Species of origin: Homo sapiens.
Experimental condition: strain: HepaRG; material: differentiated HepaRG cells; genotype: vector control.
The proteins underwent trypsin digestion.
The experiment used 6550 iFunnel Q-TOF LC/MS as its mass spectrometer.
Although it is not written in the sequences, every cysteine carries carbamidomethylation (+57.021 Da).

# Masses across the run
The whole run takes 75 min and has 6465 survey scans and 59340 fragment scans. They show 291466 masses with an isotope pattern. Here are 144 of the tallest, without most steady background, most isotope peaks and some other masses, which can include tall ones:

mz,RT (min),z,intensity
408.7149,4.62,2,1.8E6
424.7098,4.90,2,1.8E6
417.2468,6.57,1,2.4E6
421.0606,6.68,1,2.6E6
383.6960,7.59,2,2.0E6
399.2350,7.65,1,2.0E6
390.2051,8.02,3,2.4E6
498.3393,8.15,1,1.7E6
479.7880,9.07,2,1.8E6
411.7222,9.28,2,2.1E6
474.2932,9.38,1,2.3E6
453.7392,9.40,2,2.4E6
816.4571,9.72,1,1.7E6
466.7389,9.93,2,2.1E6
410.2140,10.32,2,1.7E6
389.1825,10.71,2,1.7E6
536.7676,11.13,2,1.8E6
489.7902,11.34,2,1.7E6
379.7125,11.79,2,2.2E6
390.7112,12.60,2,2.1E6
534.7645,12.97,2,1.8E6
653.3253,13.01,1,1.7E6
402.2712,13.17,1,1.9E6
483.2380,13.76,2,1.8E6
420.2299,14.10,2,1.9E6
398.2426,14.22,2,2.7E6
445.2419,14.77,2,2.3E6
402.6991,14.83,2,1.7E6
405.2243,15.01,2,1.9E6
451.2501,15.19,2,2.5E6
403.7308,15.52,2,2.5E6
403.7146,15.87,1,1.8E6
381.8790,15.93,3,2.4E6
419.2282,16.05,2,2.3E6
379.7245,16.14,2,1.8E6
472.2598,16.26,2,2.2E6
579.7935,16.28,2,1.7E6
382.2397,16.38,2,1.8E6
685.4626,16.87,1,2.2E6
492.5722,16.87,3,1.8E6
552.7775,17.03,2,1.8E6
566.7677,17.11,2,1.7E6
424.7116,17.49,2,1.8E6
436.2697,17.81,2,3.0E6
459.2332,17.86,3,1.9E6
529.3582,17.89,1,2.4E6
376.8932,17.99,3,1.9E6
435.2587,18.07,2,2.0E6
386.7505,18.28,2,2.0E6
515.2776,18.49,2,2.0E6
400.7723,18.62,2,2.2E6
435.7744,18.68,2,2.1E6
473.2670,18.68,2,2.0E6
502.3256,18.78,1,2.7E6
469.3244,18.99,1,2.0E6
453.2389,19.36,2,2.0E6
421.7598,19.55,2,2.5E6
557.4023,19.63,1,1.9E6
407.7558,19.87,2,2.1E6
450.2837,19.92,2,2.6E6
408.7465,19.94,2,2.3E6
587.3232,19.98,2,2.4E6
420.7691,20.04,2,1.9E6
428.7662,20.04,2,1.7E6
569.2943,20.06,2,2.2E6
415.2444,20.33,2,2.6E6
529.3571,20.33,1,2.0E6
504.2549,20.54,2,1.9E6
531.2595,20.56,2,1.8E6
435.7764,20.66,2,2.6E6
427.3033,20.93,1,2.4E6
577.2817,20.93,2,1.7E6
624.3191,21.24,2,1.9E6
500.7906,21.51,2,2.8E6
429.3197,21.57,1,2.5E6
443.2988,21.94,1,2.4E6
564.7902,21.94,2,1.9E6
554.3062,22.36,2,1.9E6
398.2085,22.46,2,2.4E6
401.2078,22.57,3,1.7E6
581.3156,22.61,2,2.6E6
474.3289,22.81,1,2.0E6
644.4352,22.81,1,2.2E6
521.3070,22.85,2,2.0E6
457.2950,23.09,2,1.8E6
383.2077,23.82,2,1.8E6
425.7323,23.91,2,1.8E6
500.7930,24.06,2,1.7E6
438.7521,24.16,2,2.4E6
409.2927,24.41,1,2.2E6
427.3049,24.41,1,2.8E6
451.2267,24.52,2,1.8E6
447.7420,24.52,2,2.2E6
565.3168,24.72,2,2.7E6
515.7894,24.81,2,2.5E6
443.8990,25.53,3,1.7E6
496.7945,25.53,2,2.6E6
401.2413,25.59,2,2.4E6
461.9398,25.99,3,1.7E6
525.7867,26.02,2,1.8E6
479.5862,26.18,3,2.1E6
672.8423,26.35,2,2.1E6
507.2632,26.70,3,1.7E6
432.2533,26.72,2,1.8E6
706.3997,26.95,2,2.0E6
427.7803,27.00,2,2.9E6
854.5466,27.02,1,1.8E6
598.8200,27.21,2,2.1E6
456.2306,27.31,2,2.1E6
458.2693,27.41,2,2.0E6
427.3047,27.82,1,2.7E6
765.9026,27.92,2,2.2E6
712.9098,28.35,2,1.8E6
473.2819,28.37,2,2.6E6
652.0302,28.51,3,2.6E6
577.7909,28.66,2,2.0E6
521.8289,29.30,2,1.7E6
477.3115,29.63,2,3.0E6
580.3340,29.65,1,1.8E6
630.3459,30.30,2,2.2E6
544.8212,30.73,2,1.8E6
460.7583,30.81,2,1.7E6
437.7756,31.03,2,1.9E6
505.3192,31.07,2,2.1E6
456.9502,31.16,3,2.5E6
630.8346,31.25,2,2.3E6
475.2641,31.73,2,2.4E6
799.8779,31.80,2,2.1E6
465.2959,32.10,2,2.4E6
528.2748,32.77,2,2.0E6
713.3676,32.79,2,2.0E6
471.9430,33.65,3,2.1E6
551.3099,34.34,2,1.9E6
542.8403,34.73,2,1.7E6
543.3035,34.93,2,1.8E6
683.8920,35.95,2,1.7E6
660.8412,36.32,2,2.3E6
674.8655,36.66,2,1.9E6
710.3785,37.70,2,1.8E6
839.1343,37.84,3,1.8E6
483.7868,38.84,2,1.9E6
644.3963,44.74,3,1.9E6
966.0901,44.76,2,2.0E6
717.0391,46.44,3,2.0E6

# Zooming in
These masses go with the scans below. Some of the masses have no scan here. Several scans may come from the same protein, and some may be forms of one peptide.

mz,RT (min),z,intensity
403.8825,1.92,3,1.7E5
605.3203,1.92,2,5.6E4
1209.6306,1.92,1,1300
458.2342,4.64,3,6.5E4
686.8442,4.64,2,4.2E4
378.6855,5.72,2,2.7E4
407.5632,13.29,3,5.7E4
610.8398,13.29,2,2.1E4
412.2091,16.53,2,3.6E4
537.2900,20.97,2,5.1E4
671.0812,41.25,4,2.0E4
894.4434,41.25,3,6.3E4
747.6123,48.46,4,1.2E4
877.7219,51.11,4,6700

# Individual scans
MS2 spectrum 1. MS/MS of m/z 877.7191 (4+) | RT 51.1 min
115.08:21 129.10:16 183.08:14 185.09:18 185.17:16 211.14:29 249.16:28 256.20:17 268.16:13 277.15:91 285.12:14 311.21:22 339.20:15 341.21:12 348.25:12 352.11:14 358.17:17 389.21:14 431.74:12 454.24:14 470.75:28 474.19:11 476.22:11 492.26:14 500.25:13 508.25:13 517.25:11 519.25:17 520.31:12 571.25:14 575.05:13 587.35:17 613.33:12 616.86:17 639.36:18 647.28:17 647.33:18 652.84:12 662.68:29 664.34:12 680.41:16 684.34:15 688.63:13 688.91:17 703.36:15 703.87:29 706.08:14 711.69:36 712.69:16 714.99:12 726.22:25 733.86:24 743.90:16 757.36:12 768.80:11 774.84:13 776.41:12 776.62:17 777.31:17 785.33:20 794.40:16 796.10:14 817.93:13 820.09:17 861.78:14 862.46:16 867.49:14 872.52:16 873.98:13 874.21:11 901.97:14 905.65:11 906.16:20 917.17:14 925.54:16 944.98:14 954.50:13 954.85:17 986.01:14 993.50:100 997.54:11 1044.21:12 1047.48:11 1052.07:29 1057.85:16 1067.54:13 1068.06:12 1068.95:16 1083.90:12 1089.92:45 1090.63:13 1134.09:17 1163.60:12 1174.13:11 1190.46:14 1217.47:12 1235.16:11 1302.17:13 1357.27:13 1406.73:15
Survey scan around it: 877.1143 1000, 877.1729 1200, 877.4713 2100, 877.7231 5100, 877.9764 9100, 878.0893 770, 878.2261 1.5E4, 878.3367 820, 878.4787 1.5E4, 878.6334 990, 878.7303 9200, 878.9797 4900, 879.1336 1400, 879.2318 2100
Top hit: no reliable match

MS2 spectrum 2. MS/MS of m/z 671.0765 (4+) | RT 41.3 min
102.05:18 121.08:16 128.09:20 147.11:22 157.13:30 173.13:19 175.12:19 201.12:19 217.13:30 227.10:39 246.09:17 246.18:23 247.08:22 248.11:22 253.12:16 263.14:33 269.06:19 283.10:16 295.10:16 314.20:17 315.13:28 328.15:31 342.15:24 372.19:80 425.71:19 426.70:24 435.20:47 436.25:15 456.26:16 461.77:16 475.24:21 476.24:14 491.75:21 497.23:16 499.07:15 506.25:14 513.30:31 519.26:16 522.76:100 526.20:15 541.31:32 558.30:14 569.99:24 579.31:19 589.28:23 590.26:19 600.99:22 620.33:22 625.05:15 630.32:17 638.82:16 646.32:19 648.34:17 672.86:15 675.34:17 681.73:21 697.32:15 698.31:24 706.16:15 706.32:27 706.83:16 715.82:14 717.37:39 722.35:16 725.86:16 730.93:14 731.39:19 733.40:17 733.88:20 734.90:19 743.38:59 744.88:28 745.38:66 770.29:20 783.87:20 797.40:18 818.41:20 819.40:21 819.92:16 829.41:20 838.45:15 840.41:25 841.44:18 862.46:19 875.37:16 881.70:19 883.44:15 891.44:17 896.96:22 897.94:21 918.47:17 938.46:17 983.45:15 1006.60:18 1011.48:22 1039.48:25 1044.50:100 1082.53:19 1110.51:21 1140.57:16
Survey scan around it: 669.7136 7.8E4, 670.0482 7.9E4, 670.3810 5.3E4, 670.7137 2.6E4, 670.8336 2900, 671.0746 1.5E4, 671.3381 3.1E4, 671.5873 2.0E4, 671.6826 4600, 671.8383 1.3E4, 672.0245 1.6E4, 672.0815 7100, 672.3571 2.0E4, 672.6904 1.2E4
Top hit: FPHLQNCLAGGESLLPETLENWR
Probability correct: 90%
Fragment ions: [(102.05, "imm E"), (175.12, "y_1"), (217.13, "a_2"), (475.24, "y_3"), (497.23, "b_8-NH3++"), (522.76, "y_8++"), (589.28, "b_11-H2O++"), (697.32, "b_13-H2O++"), (706.32, "b_13++"), (717.37, "y_5"), (818.41, "y_6"), (819.40, "b_15++"), (1044.50, "y_8"), (1140.57, "y_9-NH3")]

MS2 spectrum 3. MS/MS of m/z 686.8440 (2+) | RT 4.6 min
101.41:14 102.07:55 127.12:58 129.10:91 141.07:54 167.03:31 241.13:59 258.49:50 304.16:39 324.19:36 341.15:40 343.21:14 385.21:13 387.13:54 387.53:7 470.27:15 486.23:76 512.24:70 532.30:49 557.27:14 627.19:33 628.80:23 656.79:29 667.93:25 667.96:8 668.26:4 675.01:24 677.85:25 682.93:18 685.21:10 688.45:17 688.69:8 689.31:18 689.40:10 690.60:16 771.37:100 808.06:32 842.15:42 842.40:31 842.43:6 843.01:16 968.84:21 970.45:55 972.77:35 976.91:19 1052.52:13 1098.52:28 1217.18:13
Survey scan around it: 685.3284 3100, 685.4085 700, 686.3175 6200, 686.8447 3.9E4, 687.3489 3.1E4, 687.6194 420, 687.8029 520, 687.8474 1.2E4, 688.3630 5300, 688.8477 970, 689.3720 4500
Top hit: REEAAVDAQQQK
Probability correct: 99%
Fragment ions: [(129.10, "y_1-H2O"), (486.23, "b_4"), (557.27, "b_5"), (677.85, "prec-H2O++"), (771.37, "b_7"), (842.40, "b_8"), (970.45, "b_9"), (1098.52, "b_10")]

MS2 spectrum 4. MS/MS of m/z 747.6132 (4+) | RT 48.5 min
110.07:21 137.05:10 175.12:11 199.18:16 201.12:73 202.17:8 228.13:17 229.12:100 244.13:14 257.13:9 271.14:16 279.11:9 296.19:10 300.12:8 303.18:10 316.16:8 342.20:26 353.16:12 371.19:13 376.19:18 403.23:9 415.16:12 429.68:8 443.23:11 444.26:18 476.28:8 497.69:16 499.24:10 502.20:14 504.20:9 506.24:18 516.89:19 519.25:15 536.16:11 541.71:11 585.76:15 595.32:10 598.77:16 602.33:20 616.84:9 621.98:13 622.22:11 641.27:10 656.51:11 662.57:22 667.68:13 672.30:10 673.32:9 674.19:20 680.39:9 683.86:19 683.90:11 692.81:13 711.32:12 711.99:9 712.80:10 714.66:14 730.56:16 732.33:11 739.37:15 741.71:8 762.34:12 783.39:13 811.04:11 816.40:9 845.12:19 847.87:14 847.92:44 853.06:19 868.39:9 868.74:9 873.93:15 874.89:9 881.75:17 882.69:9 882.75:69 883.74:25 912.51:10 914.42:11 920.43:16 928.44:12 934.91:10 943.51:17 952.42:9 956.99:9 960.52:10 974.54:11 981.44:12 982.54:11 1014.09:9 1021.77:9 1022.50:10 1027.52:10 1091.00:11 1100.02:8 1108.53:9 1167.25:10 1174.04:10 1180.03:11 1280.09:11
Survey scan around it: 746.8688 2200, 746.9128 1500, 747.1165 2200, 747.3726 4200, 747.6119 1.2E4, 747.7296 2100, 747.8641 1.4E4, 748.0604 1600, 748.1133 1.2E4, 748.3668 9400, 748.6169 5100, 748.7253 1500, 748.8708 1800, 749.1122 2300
Top hit: DLLPSDM[+15.9949]AVALLEAQAGTGHIIDPATSAR with a calcium ion in place of two protons (+37.947 Da); the site is not settled
Probability correct: 40%
Fragment ions: [(110.07, "imm H"), (175.12, "y_1"), (201.12, "a_2"), (229.12, "b_2"), (244.13, "y_5-H2O++"), (271.14, "internal AQA"), (300.12, "internal PSD"), (316.16, "y_3-NH3"), (342.20, "b_3"), (353.16, "internal GTGH"), (602.33, "y_6"), (683.86, "y_14++"), (739.37, "y_15-NH3++"), (783.39, "y_16++"), (882.75, "y_26+++"), (914.42, "y_18-H2O++"), (920.43, "y_27+++"), (943.51, "y_9")]

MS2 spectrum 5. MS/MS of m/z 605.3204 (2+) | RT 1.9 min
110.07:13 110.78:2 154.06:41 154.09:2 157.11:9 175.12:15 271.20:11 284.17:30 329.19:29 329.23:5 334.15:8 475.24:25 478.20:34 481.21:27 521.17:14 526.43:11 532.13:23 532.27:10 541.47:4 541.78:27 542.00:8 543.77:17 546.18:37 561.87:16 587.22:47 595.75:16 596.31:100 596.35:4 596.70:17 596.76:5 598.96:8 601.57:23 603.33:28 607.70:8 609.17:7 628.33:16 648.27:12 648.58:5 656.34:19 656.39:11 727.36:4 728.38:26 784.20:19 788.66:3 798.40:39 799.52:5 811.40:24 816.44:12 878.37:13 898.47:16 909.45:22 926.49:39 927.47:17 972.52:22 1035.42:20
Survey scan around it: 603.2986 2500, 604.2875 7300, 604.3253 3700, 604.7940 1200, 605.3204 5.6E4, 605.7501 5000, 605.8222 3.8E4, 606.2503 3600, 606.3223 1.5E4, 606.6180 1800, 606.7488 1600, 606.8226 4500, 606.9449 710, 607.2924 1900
Top hit: RLEEQAAQHK
Probability correct: 99%
Fragment ions: [(110.07, "imm H"), (284.17, "y_2"), (532.27, "b_9++"), (596.31, "prec-H2O++"), (656.34, "b_5"), (727.36, "b_6"), (798.40, "b_7"), (811.40, "y_7"), (909.45, "b_8-NH3")]

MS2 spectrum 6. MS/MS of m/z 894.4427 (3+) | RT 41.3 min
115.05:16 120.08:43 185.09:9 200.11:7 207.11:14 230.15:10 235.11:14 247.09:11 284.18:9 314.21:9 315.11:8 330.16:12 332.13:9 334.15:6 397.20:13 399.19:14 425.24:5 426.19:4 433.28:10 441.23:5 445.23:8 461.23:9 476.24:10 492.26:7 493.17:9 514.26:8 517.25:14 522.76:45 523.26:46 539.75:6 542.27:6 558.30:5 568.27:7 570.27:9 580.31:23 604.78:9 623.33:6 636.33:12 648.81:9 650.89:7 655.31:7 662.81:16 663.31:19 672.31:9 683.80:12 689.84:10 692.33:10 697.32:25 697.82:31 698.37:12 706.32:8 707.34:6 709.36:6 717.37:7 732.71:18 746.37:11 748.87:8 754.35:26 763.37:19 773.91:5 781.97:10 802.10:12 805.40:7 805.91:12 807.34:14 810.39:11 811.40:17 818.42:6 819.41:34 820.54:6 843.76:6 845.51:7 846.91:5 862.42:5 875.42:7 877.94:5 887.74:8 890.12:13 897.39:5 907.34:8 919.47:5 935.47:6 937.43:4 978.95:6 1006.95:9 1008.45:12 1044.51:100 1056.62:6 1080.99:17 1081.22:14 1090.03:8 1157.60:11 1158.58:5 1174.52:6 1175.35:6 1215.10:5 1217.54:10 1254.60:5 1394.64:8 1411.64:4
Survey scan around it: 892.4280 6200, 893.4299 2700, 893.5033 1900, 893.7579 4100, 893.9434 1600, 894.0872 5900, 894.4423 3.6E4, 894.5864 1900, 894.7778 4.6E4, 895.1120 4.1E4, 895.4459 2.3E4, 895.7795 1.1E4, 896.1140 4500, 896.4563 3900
The same neutral mass as scan 2, in a different charge state and at about the same time. Recurring here: that scan's b_13++, b_15++, y_5, y_6, y_8 and y_8++.
Top hit: FPHLQNCLAGGESLLPETLENWR
Probability correct: 90%
Fragment ions: [(120.08, "imm F"), (314.21, "internal SLL"), (330.16, "internal ESL"), (522.76, "y_8++"), (523.26, "y_8++ isotope"), (623.33, "b_5"), (662.81, "b_12++"), (663.31, "b_12++ isotope"), (697.32, "b_13-H2O++"), (697.82, "b_13-NH3++"), (706.32, "b_13++"), (717.37, "y_5"), (754.35, "b_14-NH3++"), (818.42, "y_6"), (819.41, "b_15++"), (1044.51, "y_8"), (1157.60, "y_9"), (1411.64, "b_13")]

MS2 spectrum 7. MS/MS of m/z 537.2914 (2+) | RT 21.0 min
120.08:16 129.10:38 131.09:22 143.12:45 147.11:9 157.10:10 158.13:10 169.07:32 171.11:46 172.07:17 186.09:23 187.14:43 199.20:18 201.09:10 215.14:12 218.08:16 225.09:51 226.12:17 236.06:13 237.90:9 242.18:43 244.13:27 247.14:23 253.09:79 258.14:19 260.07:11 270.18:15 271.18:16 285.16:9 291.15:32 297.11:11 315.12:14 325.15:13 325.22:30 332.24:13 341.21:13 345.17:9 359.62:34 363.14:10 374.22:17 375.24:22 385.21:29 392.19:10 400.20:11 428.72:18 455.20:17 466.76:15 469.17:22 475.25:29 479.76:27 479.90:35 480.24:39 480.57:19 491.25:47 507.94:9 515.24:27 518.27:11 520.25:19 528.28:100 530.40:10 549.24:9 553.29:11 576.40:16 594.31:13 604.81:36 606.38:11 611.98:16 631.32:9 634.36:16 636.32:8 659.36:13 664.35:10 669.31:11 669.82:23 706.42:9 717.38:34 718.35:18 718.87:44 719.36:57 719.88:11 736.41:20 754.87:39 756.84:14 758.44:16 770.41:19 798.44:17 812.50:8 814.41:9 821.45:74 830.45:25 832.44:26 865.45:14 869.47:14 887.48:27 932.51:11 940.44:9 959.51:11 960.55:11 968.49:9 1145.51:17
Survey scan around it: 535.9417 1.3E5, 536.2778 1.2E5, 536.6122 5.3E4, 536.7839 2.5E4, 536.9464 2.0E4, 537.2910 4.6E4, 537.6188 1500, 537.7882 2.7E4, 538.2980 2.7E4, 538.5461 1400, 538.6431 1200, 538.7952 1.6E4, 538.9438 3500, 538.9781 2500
Top hit: AATLAQELEK
Probability correct: 40%
Fragment ions: [(129.10, "y_1-H2O"), (147.11, "y_1"), (226.12, "b_3-H2O"), (244.13, "b_3"), (258.14, "y_2-H2O"), (518.27, "y_4"), (717.38, "y_6"), (798.44, "b_8"), (830.45, "y_7")]

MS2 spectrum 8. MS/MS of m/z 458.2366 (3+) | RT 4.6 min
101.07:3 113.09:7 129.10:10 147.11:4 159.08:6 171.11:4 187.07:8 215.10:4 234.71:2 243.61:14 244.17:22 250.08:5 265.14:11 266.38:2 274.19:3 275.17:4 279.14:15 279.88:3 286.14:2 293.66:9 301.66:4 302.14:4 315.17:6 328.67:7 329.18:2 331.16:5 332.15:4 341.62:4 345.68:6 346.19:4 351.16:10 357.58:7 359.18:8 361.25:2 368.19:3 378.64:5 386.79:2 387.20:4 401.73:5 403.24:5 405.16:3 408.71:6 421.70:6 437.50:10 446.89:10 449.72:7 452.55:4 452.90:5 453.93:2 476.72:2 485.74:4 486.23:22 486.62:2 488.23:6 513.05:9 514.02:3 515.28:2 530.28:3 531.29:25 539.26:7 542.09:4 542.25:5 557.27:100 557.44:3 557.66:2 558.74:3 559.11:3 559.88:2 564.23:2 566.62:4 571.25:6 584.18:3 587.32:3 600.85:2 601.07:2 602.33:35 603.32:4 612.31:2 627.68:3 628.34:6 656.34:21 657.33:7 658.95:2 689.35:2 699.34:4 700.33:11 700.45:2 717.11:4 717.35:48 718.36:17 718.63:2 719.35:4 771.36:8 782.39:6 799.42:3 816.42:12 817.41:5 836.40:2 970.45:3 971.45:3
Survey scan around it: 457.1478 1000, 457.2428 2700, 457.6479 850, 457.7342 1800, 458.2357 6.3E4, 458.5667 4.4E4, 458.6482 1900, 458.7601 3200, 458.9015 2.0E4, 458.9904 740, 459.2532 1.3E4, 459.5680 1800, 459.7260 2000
Same neutral mass as scan 3, at another charge and at about the same time. Shared peaks include scan 3's b_4, b_5, b_7 and b_9.
Top hit: REEAAVDAQQQK
Probability correct: 90%
Fragment ions: [(101.07, "imm Q"), (129.10, "y_1-H2O"), (147.11, "y_1"), (159.08, "internal DA-CO"), (187.07, "internal DA"), (243.61, "b_4++"), (275.17, "y_2"), (279.14, "b_5++"), (301.66, "y_5++"), (328.67, "b_6++"), (359.18, "y_6++"), (387.20, "a_3"), (403.24, "y_3"), (408.71, "y_7++"), (421.70, "b_8++"), (452.55, "prec-NH3+++"), (476.72, "b_9-H2O++"), (485.74, "b_9++"), (486.23, "b_4"), (531.29, "y_4"), (539.26, "b_5-H2O"), (557.27, "b_5"), (602.33, "y_5"), (628.34, "a_6"), (656.34, "b_6"), (699.34, "y_6-H2O"), (700.33, "y_6-NH3"), (717.35, "y_6"), (771.36, "b_7"), (816.42, "y_7"), (970.45, "b_9"), (971.45, "b_9 isotope")]

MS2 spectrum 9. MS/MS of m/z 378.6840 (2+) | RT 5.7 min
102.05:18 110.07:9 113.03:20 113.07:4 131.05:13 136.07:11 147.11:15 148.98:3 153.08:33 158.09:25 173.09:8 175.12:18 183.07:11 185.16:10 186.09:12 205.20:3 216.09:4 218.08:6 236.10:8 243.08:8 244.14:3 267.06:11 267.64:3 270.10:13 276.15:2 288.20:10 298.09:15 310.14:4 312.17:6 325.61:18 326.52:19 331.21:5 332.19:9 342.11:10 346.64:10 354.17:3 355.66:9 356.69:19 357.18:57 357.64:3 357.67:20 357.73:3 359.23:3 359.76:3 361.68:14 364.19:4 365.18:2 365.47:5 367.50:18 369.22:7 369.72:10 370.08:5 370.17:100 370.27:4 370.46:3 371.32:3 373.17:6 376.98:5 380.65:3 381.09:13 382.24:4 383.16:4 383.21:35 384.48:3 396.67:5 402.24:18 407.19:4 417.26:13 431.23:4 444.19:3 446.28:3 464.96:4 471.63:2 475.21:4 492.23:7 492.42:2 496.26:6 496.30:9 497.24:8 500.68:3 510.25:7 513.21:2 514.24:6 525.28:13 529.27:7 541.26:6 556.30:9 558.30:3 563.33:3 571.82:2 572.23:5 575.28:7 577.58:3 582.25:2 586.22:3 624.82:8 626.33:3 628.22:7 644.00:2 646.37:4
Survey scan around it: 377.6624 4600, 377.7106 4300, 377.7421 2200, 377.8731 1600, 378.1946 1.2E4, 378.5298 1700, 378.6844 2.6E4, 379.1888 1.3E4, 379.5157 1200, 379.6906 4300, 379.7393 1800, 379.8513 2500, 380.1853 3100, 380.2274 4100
Top hit: TNPGDPR
Probability correct: 50%
Fragment ions: [(158.09, "y_1-NH3"), (175.12, "y_1"), (216.09, "b_2"), (370.17, "b_4"), (541.26, "y_5"), (582.25, "b_6")]

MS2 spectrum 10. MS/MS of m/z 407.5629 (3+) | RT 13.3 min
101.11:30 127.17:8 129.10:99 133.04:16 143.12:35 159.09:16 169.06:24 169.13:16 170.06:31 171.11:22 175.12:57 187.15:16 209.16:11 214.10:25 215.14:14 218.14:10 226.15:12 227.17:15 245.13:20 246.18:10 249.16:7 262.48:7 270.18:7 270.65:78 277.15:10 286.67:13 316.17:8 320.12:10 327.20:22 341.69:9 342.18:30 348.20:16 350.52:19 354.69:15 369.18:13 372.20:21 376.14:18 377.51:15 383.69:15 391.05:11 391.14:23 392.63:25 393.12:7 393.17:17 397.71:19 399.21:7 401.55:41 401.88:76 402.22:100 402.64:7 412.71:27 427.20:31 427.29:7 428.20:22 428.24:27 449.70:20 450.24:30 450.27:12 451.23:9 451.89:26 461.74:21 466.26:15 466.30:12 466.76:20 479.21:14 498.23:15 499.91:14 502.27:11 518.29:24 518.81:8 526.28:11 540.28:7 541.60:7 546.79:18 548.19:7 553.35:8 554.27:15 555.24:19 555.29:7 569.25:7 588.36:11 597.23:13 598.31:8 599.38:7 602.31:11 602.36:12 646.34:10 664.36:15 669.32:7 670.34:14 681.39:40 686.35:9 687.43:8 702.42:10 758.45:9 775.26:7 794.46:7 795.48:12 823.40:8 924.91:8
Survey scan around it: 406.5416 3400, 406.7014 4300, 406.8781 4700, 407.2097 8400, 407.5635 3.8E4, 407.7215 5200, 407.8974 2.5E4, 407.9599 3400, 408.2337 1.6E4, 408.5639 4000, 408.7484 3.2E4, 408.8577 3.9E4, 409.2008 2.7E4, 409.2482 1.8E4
Top hit: KGLVGPELHDR
Probability correct: 99%
Fragment ions: [(101.11, "a_1"), (175.12, "y_1"), (214.10, "y_3++"), (270.65, "y_4++"), (327.20, "internal GLVG"), (383.69, "y_6++"), (401.55, "prec-H2O+++"), (401.88, "prec-NH3+++"), (402.22, "prec-NH3+++ isotope"), (427.20, "y_3"), (461.74, "y_8++"), (466.26, "b_9++"), (518.29, "y_9++"), (540.28, "y_4"), (546.79, "y_10++"), (664.36, "b_7-NH3"), (669.32, "y_5"), (681.39, "b_7"), (794.46, "b_8"), (823.40, "y_7")]

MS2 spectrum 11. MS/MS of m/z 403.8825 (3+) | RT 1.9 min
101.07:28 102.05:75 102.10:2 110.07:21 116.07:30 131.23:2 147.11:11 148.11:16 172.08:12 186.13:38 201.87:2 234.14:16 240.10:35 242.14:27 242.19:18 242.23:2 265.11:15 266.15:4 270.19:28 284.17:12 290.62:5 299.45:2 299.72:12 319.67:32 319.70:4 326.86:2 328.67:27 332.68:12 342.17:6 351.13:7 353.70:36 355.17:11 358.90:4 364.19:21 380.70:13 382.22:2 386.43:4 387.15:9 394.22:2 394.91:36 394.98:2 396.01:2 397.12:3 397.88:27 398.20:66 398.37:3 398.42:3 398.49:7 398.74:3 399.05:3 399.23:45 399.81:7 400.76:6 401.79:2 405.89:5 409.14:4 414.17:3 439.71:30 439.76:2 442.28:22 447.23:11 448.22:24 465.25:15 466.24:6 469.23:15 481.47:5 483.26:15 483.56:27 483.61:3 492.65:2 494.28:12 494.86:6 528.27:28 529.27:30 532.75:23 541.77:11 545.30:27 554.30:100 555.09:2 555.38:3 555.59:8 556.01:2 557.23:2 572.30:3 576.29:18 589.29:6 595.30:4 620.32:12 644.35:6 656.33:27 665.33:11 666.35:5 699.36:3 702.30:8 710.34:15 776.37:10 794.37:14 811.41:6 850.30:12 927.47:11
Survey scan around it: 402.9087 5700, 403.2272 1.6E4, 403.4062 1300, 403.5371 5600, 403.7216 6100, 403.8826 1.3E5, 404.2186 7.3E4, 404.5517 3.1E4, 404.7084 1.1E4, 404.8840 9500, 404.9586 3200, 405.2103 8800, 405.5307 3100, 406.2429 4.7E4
The same neutral mass as scan 5, at another charge and at about the same time. Shared peaks include that scan's b_5, y_2 and y_7.
Top hit: RLEEQAAQHK
Probability correct: 99%
Fragment ions: [(101.07, "imm Q"), (102.05, "imm E"), (110.07, "imm H"), (147.11, "y_1"), (242.14, "y_4++"), (242.19, "a_2"), (270.19, "b_2"), (284.17, "y_2"), (319.67, "b_5-H2O++"), (328.67, "b_5++"), (364.19, "b_6++"), (387.15, "internal EEQ"), (397.88, "prec-H2O+++"), (398.20, "prec-NH3+++"), (399.23, "b_3"), (466.24, "y_4-NH3"), (483.26, "y_4"), (528.27, "b_4"), (554.30, "y_5"), (656.33, "b_5"), (665.33, "y_6-NH3"), (710.34, "b_6-NH3"), (794.37, "y_7-NH3"), (811.41, "y_7")]

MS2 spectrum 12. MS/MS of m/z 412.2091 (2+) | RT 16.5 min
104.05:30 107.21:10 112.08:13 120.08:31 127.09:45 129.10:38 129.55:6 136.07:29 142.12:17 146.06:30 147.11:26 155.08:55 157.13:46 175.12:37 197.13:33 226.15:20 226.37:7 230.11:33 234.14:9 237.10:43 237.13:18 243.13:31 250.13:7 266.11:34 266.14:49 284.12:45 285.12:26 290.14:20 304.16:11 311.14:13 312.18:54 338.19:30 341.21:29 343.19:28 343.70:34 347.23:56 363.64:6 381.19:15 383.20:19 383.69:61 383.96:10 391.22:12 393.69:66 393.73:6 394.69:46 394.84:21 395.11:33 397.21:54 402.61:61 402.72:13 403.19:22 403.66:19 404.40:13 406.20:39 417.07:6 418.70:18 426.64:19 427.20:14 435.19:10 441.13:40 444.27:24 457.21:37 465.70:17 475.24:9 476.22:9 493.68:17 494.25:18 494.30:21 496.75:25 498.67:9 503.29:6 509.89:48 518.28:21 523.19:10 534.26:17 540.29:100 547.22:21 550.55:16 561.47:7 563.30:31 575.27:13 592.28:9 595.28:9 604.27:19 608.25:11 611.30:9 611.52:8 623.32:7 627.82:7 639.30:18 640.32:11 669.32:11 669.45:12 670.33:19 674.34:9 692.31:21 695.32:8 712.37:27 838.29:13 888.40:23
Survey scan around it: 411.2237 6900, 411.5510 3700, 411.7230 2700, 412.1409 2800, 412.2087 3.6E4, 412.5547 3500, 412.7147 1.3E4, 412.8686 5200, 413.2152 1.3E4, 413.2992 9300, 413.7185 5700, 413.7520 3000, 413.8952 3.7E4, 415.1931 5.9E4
Relative to scan 10, the neutral mass is about 397.26 Da lighter. The peaks in common include that scan's y_1, y_3, y_4, y_5 and y_6++. Moved by the same mass: scan 10's b_7 to 284.12 (b_3 here), b_8 to 397.21 (b_4 here).
Top hit: GPELHDR
Probability correct: 90%
Fragment ions: [(127.09, "a_2"), (155.08, "b_2"), (175.12, "y_1"), (266.11, "b_3-H2O"), (284.12, "b_3"), (290.14, "y_2"), (383.69, "y_6++"), (397.21, "b_4"), (403.19, "prec-H2O++"), (427.20, "y_3"), (534.26, "b_5"), (540.29, "y_4"), (669.32, "y_5")]

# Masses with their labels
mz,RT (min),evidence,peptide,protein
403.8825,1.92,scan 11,RLEEQAAQHK,PLEC
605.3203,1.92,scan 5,RLEEQAAQHK,PLEC
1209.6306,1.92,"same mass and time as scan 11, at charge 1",RLEEQAAQHK,PLEC
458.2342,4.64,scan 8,REEAAVDAQQQK,PLEC
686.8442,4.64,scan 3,REEAAVDAQQQK,PLEC
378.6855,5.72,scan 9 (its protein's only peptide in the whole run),TNPGDPR (uncertain),"ROBO1, if the peptide is right (rests on one peptide)"
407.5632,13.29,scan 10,KGLVGPELHDR,PLEC
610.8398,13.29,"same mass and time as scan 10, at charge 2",KGLVGPELHDR,PLEC
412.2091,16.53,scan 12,GPELHDR,PLEC
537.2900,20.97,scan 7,AATLAQELEK (only a guess),"SMC1A, if the peptide is right"
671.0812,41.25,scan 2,FPHLQNCLAGGESLLPETLENWR,ACSM2B
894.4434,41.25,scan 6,FPHLQNCLAGGESLLPETLENWR,ACSM2B
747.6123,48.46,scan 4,DLLPSDM[+15.9949]AVALLEAQAGTGHIIDPATSAR with a calcium ion in place of two protons (+37.947 Da); the site is not settled (only a guess),"PLEC, if the peptide is right"
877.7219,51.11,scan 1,unknown,-

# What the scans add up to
- Scans 3, 5, 8, 10, 11 and 12: 4 peptides of Plectin (PLEC, Q15149). These scans cover residues 1541-1552, 2016-2025 and 3887-3897 of its 4684 residues. Scan 4 may belong here too.